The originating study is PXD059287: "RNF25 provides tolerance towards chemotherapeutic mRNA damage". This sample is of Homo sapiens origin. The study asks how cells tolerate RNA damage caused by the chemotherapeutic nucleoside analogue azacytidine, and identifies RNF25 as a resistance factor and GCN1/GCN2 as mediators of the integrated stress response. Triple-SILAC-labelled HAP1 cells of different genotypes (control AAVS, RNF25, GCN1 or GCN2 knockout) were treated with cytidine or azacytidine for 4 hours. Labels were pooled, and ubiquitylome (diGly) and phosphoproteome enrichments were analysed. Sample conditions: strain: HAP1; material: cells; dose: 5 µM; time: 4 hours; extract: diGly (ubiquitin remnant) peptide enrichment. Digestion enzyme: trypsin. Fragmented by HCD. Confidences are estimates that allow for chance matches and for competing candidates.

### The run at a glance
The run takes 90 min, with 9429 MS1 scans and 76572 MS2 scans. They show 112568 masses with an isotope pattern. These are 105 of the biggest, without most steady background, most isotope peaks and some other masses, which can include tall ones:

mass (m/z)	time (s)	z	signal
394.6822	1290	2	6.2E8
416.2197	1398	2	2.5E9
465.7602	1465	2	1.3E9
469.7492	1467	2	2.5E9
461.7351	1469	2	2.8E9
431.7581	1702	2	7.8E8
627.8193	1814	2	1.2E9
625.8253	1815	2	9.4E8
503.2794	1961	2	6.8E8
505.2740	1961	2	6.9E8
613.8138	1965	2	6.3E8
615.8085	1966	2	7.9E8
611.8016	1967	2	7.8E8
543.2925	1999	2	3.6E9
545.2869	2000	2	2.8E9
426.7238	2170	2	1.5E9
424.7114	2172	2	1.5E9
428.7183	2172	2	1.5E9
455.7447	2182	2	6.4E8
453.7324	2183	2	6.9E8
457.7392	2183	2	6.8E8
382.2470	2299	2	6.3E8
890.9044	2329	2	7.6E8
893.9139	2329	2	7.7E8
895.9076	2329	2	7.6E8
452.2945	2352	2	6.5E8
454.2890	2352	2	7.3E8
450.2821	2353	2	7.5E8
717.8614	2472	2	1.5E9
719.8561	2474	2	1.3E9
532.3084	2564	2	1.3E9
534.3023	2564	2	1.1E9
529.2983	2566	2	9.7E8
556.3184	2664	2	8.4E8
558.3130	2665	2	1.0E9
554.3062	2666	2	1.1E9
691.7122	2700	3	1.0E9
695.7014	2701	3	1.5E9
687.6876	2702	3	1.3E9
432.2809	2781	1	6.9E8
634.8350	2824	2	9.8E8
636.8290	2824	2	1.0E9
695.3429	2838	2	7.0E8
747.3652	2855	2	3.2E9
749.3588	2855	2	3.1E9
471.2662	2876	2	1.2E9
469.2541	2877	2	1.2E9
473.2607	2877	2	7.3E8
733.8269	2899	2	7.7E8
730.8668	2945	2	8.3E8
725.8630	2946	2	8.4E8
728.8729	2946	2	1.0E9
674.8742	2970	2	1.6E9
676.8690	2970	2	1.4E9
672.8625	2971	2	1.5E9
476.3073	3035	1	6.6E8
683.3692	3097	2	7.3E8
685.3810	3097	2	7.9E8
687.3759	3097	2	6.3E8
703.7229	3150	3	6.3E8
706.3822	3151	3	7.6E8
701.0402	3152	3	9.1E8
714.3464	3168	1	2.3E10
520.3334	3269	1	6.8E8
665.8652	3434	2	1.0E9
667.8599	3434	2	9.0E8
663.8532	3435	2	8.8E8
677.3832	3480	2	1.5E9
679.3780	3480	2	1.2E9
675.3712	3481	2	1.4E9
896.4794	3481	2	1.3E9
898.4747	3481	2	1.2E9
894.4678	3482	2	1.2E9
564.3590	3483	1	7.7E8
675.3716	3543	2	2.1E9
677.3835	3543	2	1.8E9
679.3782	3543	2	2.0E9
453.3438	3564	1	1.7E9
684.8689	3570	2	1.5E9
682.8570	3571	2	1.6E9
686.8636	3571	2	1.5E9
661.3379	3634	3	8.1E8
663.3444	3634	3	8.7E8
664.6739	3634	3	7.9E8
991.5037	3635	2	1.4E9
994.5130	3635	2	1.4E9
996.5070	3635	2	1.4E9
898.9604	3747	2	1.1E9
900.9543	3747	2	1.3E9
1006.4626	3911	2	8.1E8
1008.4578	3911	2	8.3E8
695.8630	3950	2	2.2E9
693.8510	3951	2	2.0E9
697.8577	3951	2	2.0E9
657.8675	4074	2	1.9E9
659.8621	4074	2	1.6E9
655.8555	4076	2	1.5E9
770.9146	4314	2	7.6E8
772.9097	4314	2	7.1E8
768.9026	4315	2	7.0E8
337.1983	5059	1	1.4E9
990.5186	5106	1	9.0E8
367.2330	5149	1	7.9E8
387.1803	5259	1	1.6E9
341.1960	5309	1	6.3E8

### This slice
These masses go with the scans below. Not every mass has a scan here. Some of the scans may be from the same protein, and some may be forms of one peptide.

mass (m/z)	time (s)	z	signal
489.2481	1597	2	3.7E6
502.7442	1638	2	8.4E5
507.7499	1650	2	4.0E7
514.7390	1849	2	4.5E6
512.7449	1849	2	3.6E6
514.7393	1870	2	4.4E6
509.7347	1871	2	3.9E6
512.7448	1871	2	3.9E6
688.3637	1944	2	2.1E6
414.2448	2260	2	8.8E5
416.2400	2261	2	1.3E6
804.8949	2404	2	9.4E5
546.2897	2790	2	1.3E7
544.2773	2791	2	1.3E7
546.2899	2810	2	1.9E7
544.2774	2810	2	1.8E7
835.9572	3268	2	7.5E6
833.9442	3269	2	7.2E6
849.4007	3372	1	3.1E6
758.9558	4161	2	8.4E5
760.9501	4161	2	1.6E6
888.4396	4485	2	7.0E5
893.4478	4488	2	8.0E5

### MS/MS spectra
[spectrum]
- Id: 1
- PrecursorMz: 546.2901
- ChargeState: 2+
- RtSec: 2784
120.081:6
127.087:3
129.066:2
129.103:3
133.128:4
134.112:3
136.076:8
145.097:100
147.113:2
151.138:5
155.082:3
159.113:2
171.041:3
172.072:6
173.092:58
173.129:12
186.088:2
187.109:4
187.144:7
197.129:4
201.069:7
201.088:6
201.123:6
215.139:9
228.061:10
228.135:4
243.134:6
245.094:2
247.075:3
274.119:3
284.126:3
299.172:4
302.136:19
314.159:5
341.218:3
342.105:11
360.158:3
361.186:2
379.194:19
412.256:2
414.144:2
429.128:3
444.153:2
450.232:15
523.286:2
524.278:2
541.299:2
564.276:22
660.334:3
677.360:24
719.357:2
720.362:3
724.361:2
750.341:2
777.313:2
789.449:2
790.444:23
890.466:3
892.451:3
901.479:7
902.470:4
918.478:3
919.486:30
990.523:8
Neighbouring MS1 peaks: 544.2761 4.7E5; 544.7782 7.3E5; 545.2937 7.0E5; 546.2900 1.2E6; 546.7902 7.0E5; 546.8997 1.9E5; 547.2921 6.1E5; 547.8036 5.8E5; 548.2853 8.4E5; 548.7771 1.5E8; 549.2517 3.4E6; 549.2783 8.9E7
Best candidate: TAELLNAC[+125.0477]K[+4.0251] [fairly confident, 90%]
Source protein: Aspartate--tRNA ligase, mitochondrial (DARS2, Q6PI48)
Interpreted peaks: 151.14: y1, 379.19: y2, 450.23: y3, 564.28: y4, 677.36: y5, 790.44: y6, 919.49: y7, 990.52: y8, 173.09: b2, 302.14: b3, 133.13: y1-H2O, 134.11: y1-NH3, 361.19: y2-H2O, 660.33: y5-NH3, 901.48: y7-H2O, 155.08: b2-H2O, 284.13: b3-H2O, 145.10: a2, 186.09: internal NA, 201.09: internal AE, 215.14: internal EL-CO, 228.14: internal LN, 243.13: internal EL, 299.17: internal LNA, 341.22: internal LLN, 412.26: internal LLNA, 414.14: internal NAC[+125.0477]

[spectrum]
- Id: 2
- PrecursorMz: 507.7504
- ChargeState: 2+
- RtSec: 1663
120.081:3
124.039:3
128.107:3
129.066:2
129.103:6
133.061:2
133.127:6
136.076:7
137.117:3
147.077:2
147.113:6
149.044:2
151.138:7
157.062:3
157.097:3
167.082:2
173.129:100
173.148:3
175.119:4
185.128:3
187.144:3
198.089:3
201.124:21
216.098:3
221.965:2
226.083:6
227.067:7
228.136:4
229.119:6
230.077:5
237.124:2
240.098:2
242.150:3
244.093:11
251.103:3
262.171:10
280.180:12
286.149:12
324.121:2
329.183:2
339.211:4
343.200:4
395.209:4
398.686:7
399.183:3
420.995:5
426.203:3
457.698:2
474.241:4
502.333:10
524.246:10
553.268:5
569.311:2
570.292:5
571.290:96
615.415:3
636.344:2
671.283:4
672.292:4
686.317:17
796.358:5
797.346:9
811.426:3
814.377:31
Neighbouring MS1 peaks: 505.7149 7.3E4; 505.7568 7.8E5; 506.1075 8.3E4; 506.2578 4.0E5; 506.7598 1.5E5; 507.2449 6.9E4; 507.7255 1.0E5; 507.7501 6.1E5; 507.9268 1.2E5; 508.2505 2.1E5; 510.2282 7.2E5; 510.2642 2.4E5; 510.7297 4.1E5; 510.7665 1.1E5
Best candidate: TVQDPMTGR(+10.01) [confident, 99%]
Source protein: Ribosome biogenesis protein BOP1 (BOP1, Q14137)
Interpreted peaks: 185.13: y1, 242.15: y2, 343.20: y3, 474.24: y4, 571.29: y5, 286.15: y5++, 686.32: y6, 814.38: y7, 201.12: b2, 329.18: b3, 796.36: y7-H2O, 797.35: y7-NH3, 398.69: y7-H2O++, 399.18: y7-NH3++, 426.20: b4-H2O, 173.13: a2, 216.10: internal QD-CO, 228.14: internal VQ, 244.09: internal QD

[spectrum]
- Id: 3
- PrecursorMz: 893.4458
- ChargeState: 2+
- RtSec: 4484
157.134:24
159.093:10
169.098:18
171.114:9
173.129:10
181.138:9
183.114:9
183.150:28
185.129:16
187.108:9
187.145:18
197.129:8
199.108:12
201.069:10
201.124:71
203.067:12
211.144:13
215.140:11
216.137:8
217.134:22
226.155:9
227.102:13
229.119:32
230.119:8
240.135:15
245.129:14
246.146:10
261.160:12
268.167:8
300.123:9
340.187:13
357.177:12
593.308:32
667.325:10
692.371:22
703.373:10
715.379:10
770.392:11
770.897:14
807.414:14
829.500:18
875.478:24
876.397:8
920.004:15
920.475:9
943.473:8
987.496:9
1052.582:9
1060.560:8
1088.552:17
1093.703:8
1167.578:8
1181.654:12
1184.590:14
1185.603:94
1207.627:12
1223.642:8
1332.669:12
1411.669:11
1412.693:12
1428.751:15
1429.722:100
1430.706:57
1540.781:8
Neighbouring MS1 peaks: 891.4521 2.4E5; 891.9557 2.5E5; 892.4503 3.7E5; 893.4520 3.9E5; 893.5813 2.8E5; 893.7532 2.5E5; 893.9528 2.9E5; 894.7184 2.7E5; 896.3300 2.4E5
Best candidate: DLQPFPTC[+125.0477]QALVYR[+10.0083] [fairly confident, 90%]
Source protein: Ribosome biogenesis protein BOP1 (BOP1, Q14137)
Interpreted peaks: 185.13: y1, 987.50: y7, 1088.55: y8, 1185.60: y9, 593.31: y9++, 1332.67: y10, 1429.72: y11, 229.12: b2, 357.18: b3, 1167.58: y9-H2O, 1412.69: y11-NH3, 770.39: y12-H2O++, 201.12: a2, 770.90: y12-H2O++ iso1

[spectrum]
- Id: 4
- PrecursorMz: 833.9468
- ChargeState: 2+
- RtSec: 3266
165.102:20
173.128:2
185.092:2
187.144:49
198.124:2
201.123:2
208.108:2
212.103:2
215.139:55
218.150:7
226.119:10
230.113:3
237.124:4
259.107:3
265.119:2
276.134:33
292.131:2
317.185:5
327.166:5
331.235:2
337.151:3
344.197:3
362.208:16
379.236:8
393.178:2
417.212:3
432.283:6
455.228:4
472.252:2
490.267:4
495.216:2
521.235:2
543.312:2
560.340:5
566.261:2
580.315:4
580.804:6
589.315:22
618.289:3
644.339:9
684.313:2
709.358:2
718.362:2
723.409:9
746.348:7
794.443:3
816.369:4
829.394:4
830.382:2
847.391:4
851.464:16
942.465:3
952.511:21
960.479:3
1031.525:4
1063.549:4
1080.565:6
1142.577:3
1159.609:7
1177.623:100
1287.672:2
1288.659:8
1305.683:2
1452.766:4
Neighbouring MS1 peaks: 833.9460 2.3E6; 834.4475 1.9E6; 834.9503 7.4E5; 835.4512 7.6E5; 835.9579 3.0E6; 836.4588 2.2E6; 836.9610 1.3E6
Best candidate: TLFQPQTGAYQTLAK [confident, 99%]
Source protein: Protein transport protein Sec24C (SEC24C, P53992)
Interpreted peaks: 218.15: y2, 331.24: y3, 432.28: y4, 560.34: y5, 723.41: y6, 794.44: y7, 851.46: y8, 952.51: y9, 1080.57: y10, 1177.62: y11, 589.32: y11++, 1305.68: y12, 215.14: b2, 362.21: b3, 490.27: b4, 201.12: y2-NH3, 543.31: y5-NH3, 1063.55: y10-NH3, 1159.61: y11-H2O, 580.32: y11-H2O++, 580.80: y11-NH3++, 1287.67: y12-H2O, 1288.66: y12-NH3, 644.34: y12-H2O++, 718.36: y13-NH3++, 344.20: b3-H2O, 472.25: b4-H2O, 187.14: a2, 198.12: internal QP-CO, 212.10: internal QT-H2O, 226.12: internal QP, 230.11: internal QT, 276.13: internal FQ, 292.13: internal YQ, 327.17: internal PQT, 393.18: internal YQT, 455.23: internal QPQT, 618.29: internal PQTGAY

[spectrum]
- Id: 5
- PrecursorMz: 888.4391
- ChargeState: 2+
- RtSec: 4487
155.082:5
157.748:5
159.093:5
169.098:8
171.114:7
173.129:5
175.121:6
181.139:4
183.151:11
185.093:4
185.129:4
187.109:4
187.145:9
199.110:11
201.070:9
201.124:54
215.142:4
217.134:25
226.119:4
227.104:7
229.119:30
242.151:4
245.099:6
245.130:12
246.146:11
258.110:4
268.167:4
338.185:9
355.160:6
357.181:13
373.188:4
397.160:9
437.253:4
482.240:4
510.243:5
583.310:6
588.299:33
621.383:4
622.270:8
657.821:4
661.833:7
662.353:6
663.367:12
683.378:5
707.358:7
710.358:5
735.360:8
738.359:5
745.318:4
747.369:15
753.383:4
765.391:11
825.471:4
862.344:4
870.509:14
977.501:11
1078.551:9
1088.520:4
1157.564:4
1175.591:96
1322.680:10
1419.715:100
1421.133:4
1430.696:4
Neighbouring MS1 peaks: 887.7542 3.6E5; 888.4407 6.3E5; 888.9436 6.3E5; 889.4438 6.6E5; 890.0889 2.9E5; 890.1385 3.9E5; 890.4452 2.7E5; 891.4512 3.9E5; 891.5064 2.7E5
Compared with scan 3, the neutral mass is about 10.01 Da lighter. Recurring here: that scan's b2 and b3. Moved by the same mass, divided by the ion's charge: scan 3's y1 to 175.12, y7 to 977.50, y8 to 1078.55, y9 to 1175.59, y9++ to 588.30.
Best candidate: DLQPFPTC[+125.0477]QALVYR [fairly confident, 90%]
Source protein: Ribosome biogenesis protein BOP1 (BOP1, Q14137)
Interpreted peaks: 175.12: y1, 338.19: y2, 437.25: y3, 621.38: y5, 977.50: y7, 1078.55: y8, 1175.59: y9, 588.30: y9++, 1322.68: y10, 661.83: y10++, 1419.72: y11, 710.36: y11++, 229.12: b2, 357.18: b3, 1157.56: y9-H2O, 765.39: y12-H2O++, 201.12: a2, 171.11: internal PT-CO, 185.13: internal AL, 199.11: internal PT, 217.13: internal PF-CO, 226.12: internal QP, 242.15: internal LQ, 245.13: internal PF, 373.19: internal QPF

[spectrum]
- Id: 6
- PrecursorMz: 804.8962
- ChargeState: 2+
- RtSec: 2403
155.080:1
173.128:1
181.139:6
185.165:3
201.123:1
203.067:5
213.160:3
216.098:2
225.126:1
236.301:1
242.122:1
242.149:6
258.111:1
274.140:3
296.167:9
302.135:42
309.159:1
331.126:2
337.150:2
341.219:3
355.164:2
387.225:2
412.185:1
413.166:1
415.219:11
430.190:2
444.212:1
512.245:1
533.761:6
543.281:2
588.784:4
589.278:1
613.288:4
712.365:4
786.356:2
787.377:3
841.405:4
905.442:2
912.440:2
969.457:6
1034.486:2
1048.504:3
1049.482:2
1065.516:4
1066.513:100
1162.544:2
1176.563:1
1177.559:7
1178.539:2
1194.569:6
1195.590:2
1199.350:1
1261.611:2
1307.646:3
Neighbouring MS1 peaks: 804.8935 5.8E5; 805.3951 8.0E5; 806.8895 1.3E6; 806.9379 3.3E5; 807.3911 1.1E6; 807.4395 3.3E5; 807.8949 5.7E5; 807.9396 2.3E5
Best candidate: SDVLQPGAEVTTDDR(+6.02) [confident, 99%]
Source protein: Protein transport protein Sec24C (SEC24C, P53992)
Interpreted peaks: 181.14: y1, 296.17: y2, 512.25: y4, 613.29: y5, 712.37: y6, 841.41: y7, 912.44: y8, 969.46: y9, 1066.51: y10, 533.76: y10++, 1194.57: y11, 1307.65: y12, 203.07: b2, 302.14: b3, 415.22: b4, 543.28: b5, 1048.50: y10-H2O, 1049.48: y10-NH3, 1176.56: y11-H2O, 1177.56: y11-NH3, 588.78: y11-H2O++, 589.28: y11-NH3++, 274.14: a3, 387.23: a4, 155.08: internal PG, 173.13: internal VT-CO, 185.17: internal VL-CO, 201.12: internal VT, 213.16: internal VL, 242.15: internal LQ, 258.11: internal GAE, 341.22: internal VLQ, 355.16: internal PGAE

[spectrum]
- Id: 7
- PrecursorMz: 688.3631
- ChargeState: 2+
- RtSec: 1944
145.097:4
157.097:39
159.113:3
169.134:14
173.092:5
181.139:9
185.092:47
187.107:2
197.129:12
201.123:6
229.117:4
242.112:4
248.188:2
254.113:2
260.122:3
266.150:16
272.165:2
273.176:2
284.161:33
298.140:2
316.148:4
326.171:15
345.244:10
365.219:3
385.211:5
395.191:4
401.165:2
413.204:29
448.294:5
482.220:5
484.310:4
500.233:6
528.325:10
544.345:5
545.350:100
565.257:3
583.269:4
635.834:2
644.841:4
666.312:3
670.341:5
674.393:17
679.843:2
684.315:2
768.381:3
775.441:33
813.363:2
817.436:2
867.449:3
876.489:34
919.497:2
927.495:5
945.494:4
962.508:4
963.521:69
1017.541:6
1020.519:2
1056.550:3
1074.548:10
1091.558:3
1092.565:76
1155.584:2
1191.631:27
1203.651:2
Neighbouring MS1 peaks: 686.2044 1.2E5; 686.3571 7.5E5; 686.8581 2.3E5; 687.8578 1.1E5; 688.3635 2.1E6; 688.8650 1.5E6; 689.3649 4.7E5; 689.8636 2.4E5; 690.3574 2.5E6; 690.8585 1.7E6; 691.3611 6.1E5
Best candidate: SPVESTTEPPAVR(+6.02) [confident, 99%]
Source protein: Protein transport protein Sec24C (SEC24C, P53992)
Interpreted peaks: 181.14: y1, 448.29: y4, 545.35: y5, 674.39: y6, 775.44: y7, 876.49: y8, 963.52: y9, 1092.57: y10, 1191.63: y11, 644.84: y12++, 185.09: b2, 284.16: b3, 413.20: b4, 500.23: b5, 528.33: y5-NH3, 1074.55: y10-H2O, 635.83: y12-H2O++, 266.15: b3-H2O, 395.19: b4-H2O, 482.22: b5-H2O, 583.27: b6-H2O, 684.32: b7-H2O, 813.36: b8-H2O, 157.10: a2, 385.21: a4, 679.84: precursor-NH3++, 169.13: internal PV-CO, 197.13: internal PV, 201.12: internal VE-CO, 229.12: internal VE, 298.14: internal VES-H2O, 316.15: internal VES, 326.17: internal PVE, 365.22: internal PPAV

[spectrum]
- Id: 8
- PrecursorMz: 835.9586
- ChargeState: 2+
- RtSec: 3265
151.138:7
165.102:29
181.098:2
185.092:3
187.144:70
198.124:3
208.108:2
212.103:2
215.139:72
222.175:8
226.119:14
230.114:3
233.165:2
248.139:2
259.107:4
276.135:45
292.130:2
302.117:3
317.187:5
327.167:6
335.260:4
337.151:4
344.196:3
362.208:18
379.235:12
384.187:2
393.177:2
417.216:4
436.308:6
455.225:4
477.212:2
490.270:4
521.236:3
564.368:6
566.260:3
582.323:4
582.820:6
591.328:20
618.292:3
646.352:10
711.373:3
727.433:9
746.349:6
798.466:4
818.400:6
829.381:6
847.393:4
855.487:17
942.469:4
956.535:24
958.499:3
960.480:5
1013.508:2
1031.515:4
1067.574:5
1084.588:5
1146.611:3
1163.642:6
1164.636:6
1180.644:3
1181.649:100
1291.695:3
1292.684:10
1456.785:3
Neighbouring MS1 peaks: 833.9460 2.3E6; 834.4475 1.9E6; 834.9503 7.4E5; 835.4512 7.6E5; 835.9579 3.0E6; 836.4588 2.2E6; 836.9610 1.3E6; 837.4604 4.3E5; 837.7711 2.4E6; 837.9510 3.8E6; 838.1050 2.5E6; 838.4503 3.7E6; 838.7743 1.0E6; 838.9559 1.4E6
Relative to scan 4, this peptide measures about 4.02 Da heavier. Recurring here: that scan's b2, b3 and b4. Shifted by that mass: that scan's y2 to 222.18, y3 to 335.26, y4 to 436.31, y5 to 564.37, y6 to 727.43.
Best candidate: TLFQPQTGAYQTLAK(+4.03) [confident, 99%]
Source protein: Protein transport protein Sec24C (SEC24C, P53992)
Interpreted peaks: 151.14: y1, 222.18: y2, 335.26: y3, 436.31: y4, 564.37: y5, 727.43: y6, 798.47: y7, 855.49: y8, 956.54: y9, 1084.59: y10, 1181.65: y11, 591.33: y11++, 1456.79: y13, 215.14: b2, 362.21: b3, 490.27: b4, 1067.57: y10-NH3, 1163.64: y11-H2O, 582.32: y11-H2O++, 582.82: y11-NH3++, 1291.70: y12-H2O, 1292.68: y12-NH3, 646.35: y12-H2O++, 344.20: b3-H2O, 187.14: a2, 198.12: internal QP-CO, 212.10: internal QT-H2O, 226.12: internal QP, 230.11: internal QT, 248.14: internal FQ-CO, 276.14: internal FQ, 292.13: internal YQ, 327.17: internal PQT, 384.19: internal PQTG, 393.18: internal YQT, 455.23: internal QPQT, 618.29: internal PQTGAY, 1164.64: y11-H2O iso1

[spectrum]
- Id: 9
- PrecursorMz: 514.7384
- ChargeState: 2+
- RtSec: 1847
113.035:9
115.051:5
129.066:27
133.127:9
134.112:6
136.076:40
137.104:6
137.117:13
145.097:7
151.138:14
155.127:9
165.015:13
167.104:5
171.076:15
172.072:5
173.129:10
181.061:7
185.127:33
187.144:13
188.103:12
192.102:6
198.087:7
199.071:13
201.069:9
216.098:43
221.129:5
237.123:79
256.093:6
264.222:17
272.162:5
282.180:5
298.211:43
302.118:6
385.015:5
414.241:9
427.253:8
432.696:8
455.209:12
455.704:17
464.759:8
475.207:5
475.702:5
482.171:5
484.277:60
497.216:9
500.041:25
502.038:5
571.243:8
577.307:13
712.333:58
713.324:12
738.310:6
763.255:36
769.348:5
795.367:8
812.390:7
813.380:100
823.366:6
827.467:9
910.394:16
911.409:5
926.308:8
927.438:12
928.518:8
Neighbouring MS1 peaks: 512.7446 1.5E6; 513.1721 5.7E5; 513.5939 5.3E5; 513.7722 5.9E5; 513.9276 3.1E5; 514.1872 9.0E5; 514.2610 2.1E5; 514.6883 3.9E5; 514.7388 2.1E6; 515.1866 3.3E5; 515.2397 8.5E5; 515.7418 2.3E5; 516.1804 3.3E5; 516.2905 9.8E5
Best candidate: TNTC[+125.0477]GELR[+10.0083] [fairly confident, 90%]
Source protein: Aspartate--tRNA ligase, mitochondrial (DARS2, Q6PI48)
Interpreted peaks: 185.13: y1, 298.21: y2, 427.25: y3, 484.28: y4, 712.33: y5, 813.38: y6, 216.10: b2, 795.37: y6-H2O, 910.39: y7-NH3, 455.21: y7-H2O++, 455.70: y7-NH3++, 198.09: b2-H2O, 199.07: b2-NH3, 188.10: a2

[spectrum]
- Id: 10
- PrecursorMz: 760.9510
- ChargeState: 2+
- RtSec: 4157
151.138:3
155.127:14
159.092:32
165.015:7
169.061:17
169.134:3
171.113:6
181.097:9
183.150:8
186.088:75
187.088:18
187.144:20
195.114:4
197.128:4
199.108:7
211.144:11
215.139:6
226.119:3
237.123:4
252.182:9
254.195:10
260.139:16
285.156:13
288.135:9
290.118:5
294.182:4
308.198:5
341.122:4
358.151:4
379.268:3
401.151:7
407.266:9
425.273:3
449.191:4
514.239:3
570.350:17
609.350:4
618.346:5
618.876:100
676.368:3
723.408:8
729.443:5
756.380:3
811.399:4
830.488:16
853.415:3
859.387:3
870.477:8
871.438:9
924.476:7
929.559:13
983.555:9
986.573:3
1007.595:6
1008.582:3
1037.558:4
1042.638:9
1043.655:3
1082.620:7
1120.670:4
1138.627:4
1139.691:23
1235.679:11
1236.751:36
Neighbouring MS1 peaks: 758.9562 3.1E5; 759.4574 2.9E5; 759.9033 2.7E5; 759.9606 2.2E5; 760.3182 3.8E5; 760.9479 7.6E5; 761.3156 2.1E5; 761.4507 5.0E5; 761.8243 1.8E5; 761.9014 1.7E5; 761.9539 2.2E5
Best candidate: GQVPPLVTTNFLVK(+8.01) [confident, 99%]
Source protein: Protein transport protein Sec24C (SEC24C, P53992)
Interpreted peaks: 155.13: y1, 254.20: y2, 729.44: y6, 830.49: y7, 929.56: y8, 1042.64: y9, 1139.69: y10, 570.35: y10++, 1236.75: y11, 618.88: y11++, 186.09: b2, 285.16: b3, 169.06: b2-NH3, 169.13: internal VP-CO, 183.15: internal PL-CO, 195.11: internal PP, 197.13: internal VP, 211.14: internal PL, 294.18: internal VPP, 308.20: internal PPL, 407.27: internal VPPL

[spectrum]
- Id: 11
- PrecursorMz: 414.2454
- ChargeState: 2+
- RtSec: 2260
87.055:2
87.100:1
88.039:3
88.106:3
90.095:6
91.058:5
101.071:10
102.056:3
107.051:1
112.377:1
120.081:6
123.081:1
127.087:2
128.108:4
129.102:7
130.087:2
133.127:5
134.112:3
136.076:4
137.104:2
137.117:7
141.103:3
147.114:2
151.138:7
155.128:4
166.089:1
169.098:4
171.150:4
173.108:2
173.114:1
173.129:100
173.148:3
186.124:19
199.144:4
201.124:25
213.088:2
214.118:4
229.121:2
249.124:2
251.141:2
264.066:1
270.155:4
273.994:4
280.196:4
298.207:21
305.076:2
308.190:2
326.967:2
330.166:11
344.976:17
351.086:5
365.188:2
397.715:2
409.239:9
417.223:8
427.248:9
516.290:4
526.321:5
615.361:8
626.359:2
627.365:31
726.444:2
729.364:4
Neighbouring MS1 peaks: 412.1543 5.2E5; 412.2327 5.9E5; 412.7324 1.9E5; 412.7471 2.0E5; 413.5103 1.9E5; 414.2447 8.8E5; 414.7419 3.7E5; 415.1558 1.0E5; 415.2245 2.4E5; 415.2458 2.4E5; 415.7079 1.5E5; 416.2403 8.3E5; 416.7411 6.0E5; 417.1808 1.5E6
Best candidate: TVTVEFK(+4.03) [confident, 99%]
Source protein: Protein transport protein Sec24C (SEC24C, P53992)
Interpreted peaks: 151.14: y1, 298.21: y2, 427.25: y3, 526.32: y4, 627.37: y5, 201.12: b2, 133.13: y1-H2O, 134.11: y1-NH3, 280.20: y2-H2O, 409.24: y3-H2O, 173.13: a2, 229.12: internal VE, 330.17: internal TVE, 102.06: imm E, 120.08: imm F

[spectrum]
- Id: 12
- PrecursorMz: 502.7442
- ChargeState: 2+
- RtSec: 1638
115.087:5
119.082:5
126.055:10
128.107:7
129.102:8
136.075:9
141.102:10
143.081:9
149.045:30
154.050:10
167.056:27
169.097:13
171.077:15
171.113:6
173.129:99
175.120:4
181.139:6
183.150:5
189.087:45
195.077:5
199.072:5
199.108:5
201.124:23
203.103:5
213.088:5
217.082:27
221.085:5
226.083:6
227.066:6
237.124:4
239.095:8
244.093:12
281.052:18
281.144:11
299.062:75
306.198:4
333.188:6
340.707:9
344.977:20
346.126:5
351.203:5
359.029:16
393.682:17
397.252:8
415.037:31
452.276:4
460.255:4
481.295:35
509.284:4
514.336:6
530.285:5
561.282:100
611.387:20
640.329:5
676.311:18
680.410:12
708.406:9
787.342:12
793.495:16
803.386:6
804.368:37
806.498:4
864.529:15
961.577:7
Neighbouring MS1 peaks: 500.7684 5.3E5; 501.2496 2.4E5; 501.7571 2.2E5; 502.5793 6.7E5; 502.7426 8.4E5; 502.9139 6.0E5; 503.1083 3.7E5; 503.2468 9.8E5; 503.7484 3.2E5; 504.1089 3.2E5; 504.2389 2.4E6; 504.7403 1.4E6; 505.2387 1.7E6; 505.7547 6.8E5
Compared with scan 2, this peptide measures about 10.01 Da lighter. Recurring here: that scan's b2. Moved by the same mass, divided by the ion's charge: that scan's y1 to 175.12, y3 to 333.19, y5 to 561.28, y5++ to 281.14, y6 to 676.31.
Best candidate: TVQDPMTGR [confident, 99%]
Source protein: Ribosome biogenesis protein BOP1 (BOP1, Q14137)
Interpreted peaks: 175.12: y1, 333.19: y3, 561.28: y5, 281.14: y5++, 676.31: y6, 804.37: y7, 201.12: b2, 787.34: y7-NH3, 393.68: y7-H2O++, 173.13: a2

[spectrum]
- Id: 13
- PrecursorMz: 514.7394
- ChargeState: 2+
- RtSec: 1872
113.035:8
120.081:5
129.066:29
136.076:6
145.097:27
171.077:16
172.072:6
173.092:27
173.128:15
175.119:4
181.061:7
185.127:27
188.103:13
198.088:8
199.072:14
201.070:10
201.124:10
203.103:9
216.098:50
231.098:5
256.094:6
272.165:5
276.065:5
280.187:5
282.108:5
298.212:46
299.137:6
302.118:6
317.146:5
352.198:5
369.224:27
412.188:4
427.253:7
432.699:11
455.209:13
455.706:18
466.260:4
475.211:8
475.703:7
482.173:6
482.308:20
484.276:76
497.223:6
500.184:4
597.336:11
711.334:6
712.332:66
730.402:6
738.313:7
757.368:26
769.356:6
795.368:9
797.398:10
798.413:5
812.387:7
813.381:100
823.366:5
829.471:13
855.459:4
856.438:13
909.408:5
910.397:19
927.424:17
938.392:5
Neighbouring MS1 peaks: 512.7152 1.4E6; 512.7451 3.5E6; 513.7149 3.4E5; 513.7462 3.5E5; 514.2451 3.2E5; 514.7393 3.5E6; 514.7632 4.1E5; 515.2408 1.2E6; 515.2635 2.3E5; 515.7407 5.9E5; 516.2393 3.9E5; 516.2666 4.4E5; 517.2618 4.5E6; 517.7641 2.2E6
The same precursor as scan 9 and at about the same time. Recurring here: scan 9's b2, y1, y2, y3, y4, y5 and y6.
Best candidate: TNTC[+125.0477]GELR[+10.0083] [fairly confident, 90%]
Source protein: Aspartate--tRNA ligase, mitochondrial (DARS2, Q6PI48)
Interpreted peaks: 185.13: y1, 298.21: y2, 427.25: y3, 484.28: y4, 712.33: y5, 813.38: y6, 927.42: y7, 216.10: b2, 317.15: b3, 466.26: y4-H2O, 795.37: y6-H2O, 909.41: y7-H2O, 910.40: y7-NH3, 455.21: y7-H2O++, 455.71: y7-NH3++, 198.09: b2-H2O, 199.07: b2-NH3, 299.14: b3-H2O, 188.10: a2

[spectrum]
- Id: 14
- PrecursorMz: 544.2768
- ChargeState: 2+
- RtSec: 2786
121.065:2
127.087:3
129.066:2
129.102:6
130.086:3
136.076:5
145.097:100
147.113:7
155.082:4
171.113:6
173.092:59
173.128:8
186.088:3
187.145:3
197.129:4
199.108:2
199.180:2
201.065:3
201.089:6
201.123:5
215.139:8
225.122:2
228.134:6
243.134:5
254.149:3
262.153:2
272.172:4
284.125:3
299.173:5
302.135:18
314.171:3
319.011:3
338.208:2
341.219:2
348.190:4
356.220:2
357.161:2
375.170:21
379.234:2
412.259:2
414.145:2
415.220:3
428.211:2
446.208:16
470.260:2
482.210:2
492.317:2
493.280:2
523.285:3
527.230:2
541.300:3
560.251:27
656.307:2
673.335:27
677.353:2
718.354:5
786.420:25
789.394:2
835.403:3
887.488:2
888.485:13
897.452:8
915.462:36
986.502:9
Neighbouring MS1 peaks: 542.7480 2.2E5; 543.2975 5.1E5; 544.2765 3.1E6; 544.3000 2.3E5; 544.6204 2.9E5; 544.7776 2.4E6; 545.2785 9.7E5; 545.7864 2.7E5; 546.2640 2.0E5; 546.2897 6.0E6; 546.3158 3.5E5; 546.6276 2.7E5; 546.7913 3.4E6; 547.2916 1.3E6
Compared with scan 1, the neutral mass is about 4.03 Da lighter. The peaks in common include that scan's b2 and b3. Moved by the same mass: scan 1's y1 to 147.11, y2 to 375.17, y3 to 446.21, y4 to 560.25, y5 to 673.34.
Best candidate: TAELLNAC[+125.0477]K [fairly confident, 90%]
Source protein: Aspartate--tRNA ligase, mitochondrial (DARS2, Q6PI48)
Interpreted peaks: 147.11: y1, 375.17: y2, 446.21: y3, 560.25: y4, 673.34: y5, 786.42: y6, 915.46: y7, 986.50: y8, 173.09: b2, 302.14: b3, 415.22: b4, 129.10: y1-H2O, 130.09: y1-NH3, 357.16: y2-H2O, 656.31: y5-NH3, 897.45: y7-H2O, 155.08: b2-H2O, 284.13: b3-H2O, 145.10: a2, 186.09: internal NA, 201.09: internal AE, 215.14: internal EL-CO, 225.12: internal EL-H2O, 228.13: internal LN, 243.13: internal EL, 299.17: internal LNA, 314.17: internal AEL, 338.21: internal ELL-H2O, 341.22: internal LLN, 356.22: internal ELL, 412.26: internal LLNA, 414.15: internal NAC[+125.0477], 470.26: internal ELLN, 527.23: internal LNAC[+125.0477]

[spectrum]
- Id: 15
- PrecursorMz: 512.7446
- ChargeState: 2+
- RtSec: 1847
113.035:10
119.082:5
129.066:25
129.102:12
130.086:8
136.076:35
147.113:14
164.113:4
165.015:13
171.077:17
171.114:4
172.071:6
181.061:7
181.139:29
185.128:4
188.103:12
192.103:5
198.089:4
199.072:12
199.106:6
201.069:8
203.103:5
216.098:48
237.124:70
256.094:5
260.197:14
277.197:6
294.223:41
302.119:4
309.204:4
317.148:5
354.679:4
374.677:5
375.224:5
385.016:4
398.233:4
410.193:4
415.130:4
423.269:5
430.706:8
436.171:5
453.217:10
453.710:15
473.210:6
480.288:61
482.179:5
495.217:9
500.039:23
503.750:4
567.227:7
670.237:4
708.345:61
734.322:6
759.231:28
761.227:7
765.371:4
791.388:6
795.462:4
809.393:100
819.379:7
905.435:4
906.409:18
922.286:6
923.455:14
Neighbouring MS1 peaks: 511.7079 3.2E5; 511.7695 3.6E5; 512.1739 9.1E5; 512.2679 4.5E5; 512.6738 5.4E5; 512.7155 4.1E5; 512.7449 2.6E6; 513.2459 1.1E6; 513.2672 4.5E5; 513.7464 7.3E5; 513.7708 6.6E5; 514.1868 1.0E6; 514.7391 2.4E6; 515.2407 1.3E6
Against scan 9, this peptide measures about 3.99 Da lighter. Shared peaks include that scan's b2. Shifted by that mass: scan 9's y1 to 181.14, y2 to 294.22, y3 to 423.27, y4 to 480.29, y5 to 708.35.
Best candidate: TNTC[+125.0477]GELR[+6.0201] [fairly confident, 90%]
Source protein: Aspartate--tRNA ligase, mitochondrial (DARS2, Q6PI48)
Interpreted peaks: 181.14: y1, 294.22: y2, 423.27: y3, 480.29: y4, 708.35: y5, 354.68: y5++, 809.39: y6, 216.10: b2, 317.15: b3, 164.11: y1-NH3, 277.20: y2-NH3, 791.39: y6-H2O, 906.41: y7-NH3, 453.22: y7-H2O++, 453.71: y7-NH3++, 198.09: b2-H2O, 199.07: b2-NH3, 188.10: a2, 415.13: internal C[+125.0477]GE

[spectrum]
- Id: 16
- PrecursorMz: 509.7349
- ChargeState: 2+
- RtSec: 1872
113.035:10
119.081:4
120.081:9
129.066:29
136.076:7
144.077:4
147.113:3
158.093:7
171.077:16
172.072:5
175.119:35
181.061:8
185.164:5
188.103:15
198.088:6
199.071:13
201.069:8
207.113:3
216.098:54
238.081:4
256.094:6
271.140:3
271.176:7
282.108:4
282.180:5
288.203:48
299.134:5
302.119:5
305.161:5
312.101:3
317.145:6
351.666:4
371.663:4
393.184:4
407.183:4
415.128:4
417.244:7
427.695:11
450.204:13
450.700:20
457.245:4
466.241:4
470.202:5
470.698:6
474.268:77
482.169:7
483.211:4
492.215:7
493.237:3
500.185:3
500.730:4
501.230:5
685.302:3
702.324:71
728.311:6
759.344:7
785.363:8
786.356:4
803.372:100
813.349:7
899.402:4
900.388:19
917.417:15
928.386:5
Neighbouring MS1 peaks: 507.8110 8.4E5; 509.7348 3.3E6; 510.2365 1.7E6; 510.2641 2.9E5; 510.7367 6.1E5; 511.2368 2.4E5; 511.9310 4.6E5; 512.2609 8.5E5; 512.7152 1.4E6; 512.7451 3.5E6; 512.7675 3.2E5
Relative to scan 15, this peptide measures about 6.02 Da lighter. Shared peaks include that scan's b2 and b3. Moved by the same mass: that scan's y1 to 175.12, y2 to 288.20, y3 to 417.24, y4 to 474.27, y5 to 702.32.
Best candidate: TNTC[+125.0477]GELR [fairly confident, 90%]
Source protein: Aspartate--tRNA ligase, mitochondrial (DARS2, Q6PI48)
Interpreted peaks: 175.12: y1, 288.20: y2, 417.24: y3, 474.27: y4, 702.32: y5, 351.67: y5++, 803.37: y6, 917.42: y7, 216.10: b2, 317.15: b3, 158.09: y1-NH3, 271.18: y2-NH3, 457.25: y4-NH3, 685.30: y5-NH3, 785.36: y6-H2O, 393.18: y6-H2O++, 899.40: y7-H2O, 900.39: y7-NH3, 450.20: y7-H2O++, 450.70: y7-NH3++, 198.09: b2-H2O, 199.07: b2-NH3, 299.13: b3-H2O, 188.10: a2, 500.73: precursor-H2O++, 415.13: internal C[+125.0477]GE, 501.23: precursor-H2O++ iso1

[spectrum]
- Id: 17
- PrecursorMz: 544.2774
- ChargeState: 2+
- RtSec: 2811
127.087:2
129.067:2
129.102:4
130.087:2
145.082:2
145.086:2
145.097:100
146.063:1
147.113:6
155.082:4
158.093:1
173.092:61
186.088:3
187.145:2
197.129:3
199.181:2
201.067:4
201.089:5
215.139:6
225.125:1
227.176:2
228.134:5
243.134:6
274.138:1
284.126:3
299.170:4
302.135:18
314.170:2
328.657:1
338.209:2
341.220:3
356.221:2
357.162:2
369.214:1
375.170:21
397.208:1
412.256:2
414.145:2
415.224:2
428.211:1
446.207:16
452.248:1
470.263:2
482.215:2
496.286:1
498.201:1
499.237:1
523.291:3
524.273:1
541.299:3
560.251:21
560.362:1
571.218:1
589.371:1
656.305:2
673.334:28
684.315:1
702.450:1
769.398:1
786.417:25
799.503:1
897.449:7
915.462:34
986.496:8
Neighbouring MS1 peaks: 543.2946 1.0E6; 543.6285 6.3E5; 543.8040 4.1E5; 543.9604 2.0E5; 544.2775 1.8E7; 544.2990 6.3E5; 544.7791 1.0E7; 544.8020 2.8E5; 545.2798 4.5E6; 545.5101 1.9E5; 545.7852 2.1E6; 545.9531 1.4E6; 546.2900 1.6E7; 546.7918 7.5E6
The same precursor as scan 14 and at about the same time. Recurring here: that scan's y1, y2, y3, y4, y5, y6, y7 and y8.
Best candidate: TAELLNAC[+125.0477]K [fairly confident, 90%]
Source protein: Aspartate--tRNA ligase, mitochondrial (DARS2, Q6PI48)
Interpreted peaks: 147.11: y1, 375.17: y2, 446.21: y3, 560.25: y4, 673.33: y5, 786.42: y6, 915.46: y7, 986.50: y8, 173.09: b2, 302.14: b3, 415.22: b4, 129.10: y1-H2O, 130.09: y1-NH3, 357.16: y2-H2O, 656.31: y5-NH3, 328.66: y5-NH3++, 769.40: y6-NH3, 897.45: y7-H2O, 155.08: b2-H2O, 284.13: b3-H2O, 397.21: b4-H2O, 145.10: a2, 274.14: a3, 158.09: internal NA-CO, 186.09: internal NA, 199.18: internal LL-CO, 215.14: internal EL-CO, 225.13: internal EL-H2O, 227.18: internal LL, 228.13: internal LN, 243.13: internal EL, 299.17: internal LNA, 314.17: internal AEL, 338.21: internal ELL-H2O, 341.22: internal LLN, 356.22: internal ELL, 412.26: internal LLNA, 414.15: internal NAC[+125.0477], 470.26: internal ELLN

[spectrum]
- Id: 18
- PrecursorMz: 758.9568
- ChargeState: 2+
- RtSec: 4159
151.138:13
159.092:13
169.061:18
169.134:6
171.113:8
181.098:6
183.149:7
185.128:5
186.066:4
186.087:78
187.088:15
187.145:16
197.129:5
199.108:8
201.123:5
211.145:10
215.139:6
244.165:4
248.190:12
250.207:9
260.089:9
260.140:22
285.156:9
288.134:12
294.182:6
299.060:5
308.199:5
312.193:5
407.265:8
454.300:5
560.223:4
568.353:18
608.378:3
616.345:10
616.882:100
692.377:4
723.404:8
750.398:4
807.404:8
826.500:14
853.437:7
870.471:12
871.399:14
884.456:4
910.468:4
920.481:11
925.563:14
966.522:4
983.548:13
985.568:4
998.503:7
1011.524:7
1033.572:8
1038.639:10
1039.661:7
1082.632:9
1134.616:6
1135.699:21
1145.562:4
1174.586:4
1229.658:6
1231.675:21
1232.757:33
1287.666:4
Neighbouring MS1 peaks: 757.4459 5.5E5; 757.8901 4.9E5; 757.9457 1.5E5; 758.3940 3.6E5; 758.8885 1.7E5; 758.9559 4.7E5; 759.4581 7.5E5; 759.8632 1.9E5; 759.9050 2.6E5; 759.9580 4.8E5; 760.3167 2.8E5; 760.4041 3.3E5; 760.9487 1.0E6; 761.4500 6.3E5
Against scan 10, the neutral mass is about 3.99 Da lighter. The peaks in common include scan 10's b2 and b3. Moved by the same mass: that scan's y1 to 151.14, y2 to 250.21, y7 to 826.50, y8 to 925.56, y9 to 1038.64.
Best candidate: GQVPPLVTTNFLVK(+4.03) [confident, 99%]
Source protein: Protein transport protein Sec24C (SEC24C, P53992)
Interpreted peaks: 151.14: y1, 250.21: y2, 826.50: y7, 925.56: y8, 1038.64: y9, 1135.70: y10, 568.35: y10++, 1232.76: y11, 616.88: y11++, 186.09: b2, 285.16: b3, 608.38: y11-NH3++, 169.06: b2-NH3, 169.13: internal VP-CO, 183.15: internal PL-CO, 197.13: internal VP, 201.12: internal VT, 211.15: internal PL, 294.18: internal VPP, 308.20: internal PPL, 407.27: internal VPPL

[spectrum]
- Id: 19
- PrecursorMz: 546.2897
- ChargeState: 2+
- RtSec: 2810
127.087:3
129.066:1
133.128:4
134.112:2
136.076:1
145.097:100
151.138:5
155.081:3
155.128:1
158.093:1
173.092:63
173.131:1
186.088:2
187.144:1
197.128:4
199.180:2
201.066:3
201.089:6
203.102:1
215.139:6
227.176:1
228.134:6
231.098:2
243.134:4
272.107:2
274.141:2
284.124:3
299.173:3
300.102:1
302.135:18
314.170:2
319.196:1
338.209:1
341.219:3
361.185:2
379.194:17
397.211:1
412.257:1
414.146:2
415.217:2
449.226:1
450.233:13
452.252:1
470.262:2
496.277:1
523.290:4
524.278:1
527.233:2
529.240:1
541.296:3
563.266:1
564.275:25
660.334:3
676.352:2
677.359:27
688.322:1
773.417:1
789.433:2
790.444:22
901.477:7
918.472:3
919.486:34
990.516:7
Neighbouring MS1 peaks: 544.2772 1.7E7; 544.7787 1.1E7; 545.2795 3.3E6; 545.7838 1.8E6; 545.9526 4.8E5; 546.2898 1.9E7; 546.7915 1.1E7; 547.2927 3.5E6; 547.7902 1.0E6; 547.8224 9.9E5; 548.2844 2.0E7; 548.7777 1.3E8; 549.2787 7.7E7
Same precursor as scan 1 and at about the same time. The peaks in common include that scan's y1, y2, y3, y4, y5, y6, y7 and y8.
Best candidate: TAELLNAC[+125.0477]K[+4.0251] [fairly confident, 90%]
Source protein: Aspartate--tRNA ligase, mitochondrial (DARS2, Q6PI48)
Interpreted peaks: 151.14: y1, 379.19: y2, 450.23: y3, 564.28: y4, 677.36: y5, 790.44: y6, 919.49: y7, 990.52: y8, 173.09: b2, 302.14: b3, 415.22: b4, 133.13: y1-H2O, 134.11: y1-NH3, 361.19: y2-H2O, 660.33: y5-NH3, 773.42: y6-NH3, 901.48: y7-H2O, 155.08: b2-H2O, 284.12: b3-H2O, 397.21: b4-H2O, 145.10: a2, 274.14: a3, 158.09: internal NA-CO, 186.09: internal NA, 199.18: internal LL-CO, 201.09: internal AE, 215.14: internal EL-CO, 227.18: internal LL, 228.13: internal LN, 243.13: internal EL, 272.11: internal AC[+125.0477]-CO, 299.17: internal LNA, 300.10: internal AC[+125.0477], 314.17: internal AEL, 341.22: internal LLN, 412.26: internal LLNA, 414.15: internal NAC[+125.0477], 470.26: internal ELLN, 527.23: internal LNAC[+125.0477]

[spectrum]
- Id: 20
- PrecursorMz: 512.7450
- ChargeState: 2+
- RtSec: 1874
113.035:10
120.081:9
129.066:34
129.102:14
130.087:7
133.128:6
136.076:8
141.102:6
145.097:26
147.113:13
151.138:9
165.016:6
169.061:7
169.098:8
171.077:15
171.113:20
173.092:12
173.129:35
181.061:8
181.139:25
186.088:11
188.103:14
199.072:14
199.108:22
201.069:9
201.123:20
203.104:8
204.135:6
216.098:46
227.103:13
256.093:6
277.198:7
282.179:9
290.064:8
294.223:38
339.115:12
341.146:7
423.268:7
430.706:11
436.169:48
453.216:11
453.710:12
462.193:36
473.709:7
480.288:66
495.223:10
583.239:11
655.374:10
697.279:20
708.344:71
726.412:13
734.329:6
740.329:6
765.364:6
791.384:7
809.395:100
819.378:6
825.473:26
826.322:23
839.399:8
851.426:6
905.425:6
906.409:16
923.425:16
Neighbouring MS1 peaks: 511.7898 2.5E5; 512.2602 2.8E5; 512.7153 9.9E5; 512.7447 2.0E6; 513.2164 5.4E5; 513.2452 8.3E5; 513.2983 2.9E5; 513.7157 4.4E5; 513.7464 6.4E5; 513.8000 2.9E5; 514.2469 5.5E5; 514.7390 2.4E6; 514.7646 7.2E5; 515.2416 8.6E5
The same precursor as scan 15 and at about the same time. Recurring here: scan 15's b2, y1, y2, y3, y4, y5 and y6.
Best candidate: TNTC[+125.0477]GELR[+6.0201] [fairly confident, 90%]
Source protein: Aspartate--tRNA ligase, mitochondrial (DARS2, Q6PI48)
Interpreted peaks: 181.14: y1, 294.22: y2, 423.27: y3, 480.29: y4, 708.34: y5, 809.40: y6, 216.10: b2, 277.20: y2-NH3, 791.38: y6-H2O, 905.43: y7-H2O, 906.41: y7-NH3, 453.22: y7-H2O++, 453.71: y7-NH3++, 199.07: b2-NH3, 188.10: a2

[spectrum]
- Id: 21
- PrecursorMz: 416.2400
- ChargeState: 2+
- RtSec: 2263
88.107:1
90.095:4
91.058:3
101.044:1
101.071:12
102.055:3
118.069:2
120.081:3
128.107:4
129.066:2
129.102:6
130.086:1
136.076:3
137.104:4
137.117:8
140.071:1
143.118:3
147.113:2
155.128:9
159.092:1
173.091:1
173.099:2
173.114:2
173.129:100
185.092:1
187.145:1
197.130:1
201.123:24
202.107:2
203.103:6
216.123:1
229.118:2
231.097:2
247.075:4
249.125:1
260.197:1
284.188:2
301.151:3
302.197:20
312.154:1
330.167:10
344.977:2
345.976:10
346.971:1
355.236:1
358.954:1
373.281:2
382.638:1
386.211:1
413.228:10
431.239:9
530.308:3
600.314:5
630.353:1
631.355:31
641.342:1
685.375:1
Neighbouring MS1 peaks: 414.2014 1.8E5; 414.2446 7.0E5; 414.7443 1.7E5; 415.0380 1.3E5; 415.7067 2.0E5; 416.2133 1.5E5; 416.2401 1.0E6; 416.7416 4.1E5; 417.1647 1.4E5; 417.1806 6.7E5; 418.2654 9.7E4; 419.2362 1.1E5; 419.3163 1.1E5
Against scan 11, this peptide measures about 3.99 Da heavier. Shared peaks include scan 11's b2. Shifted by that mass: that scan's y1 to 155.13, y2 to 302.20, y3 to 431.24, y4 to 530.31, y5 to 631.36.
Best candidate: TVTVEFK(+8.01) [confident, 99%]
Source protein: Protein transport protein Sec24C (SEC24C, P53992)
Interpreted peaks: 155.13: y1, 302.20: y2, 431.24: y3, 530.31: y4, 631.36: y5, 201.12: b2, 137.12: y1-H2O, 284.19: y2-H2O, 413.23: y3-H2O, 173.13: a2, 229.12: internal VE, 312.15: internal TVE-H2O, 330.17: internal TVE, 102.06: imm E, 120.08: imm F

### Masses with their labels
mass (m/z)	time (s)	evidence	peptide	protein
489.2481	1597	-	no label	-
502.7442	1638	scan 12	TVQDPMTGR	BOP1
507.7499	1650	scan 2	TVQDPMTGR(+10.01)	BOP1
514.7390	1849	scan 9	TNTC[+125.0477]GELR[+10.0083]	DARS2
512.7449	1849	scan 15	TNTC[+125.0477]GELR[+6.0201]	DARS2
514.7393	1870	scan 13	TNTC[+125.0477]GELR[+10.0083]	DARS2
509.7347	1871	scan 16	TNTC[+125.0477]GELR	DARS2
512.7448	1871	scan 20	TNTC[+125.0477]GELR[+6.0201]	DARS2
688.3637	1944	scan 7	SPVESTTEPPAVR(+6.02)	SEC24C
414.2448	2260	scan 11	TVTVEFK(+4.03)	SEC24C
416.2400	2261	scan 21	TVTVEFK(+8.01)	SEC24C
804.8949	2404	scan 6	SDVLQPGAEVTTDDR(+6.02)	SEC24C
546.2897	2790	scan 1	TAELLNAC[+125.0477]K[+4.0251]	DARS2
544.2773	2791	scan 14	TAELLNAC[+125.0477]K	DARS2
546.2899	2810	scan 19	TAELLNAC[+125.0477]K[+4.0251]	DARS2
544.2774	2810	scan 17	TAELLNAC[+125.0477]K	DARS2
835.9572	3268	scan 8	TLFQPQTGAYQTLAK(+4.03)	SEC24C
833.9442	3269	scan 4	TLFQPQTGAYQTLAK	SEC24C
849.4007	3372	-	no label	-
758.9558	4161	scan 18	GQVPPLVTTNFLVK(+4.03)	SEC24C
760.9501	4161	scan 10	GQVPPLVTTNFLVK(+8.01)	SEC24C
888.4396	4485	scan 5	DLQPFPTC[+125.0477]QALVYR	BOP1
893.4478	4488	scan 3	DLQPFPTC[+125.0477]QALVYR[+10.0083]	BOP1

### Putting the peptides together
- Scans 1, 9, 13, 14, 15, 16, 17, 19 and 20: 2 peptides of Aspartate--tRNA ligase, mitochondrial (DARS2, Q6PI48). These scans cover residues 51-58 and 145-153 of its 645 residues.
- Scans 2, 3, 5 and 12: 2 peptides of Ribosome biogenesis protein BOP1 (BOP1, Q14137). These scans cover residues 184-192 and 397-410 of its 746 residues.
- Scans 4, 6, 7, 8, 10, 11, 18 and 21: 5 peptides of Protein transport protein Sec24C (SEC24C, P53992). These scans cover residues 351-364, 671-685, 788-794, 914-928 and 957-969 of its 1094 residues.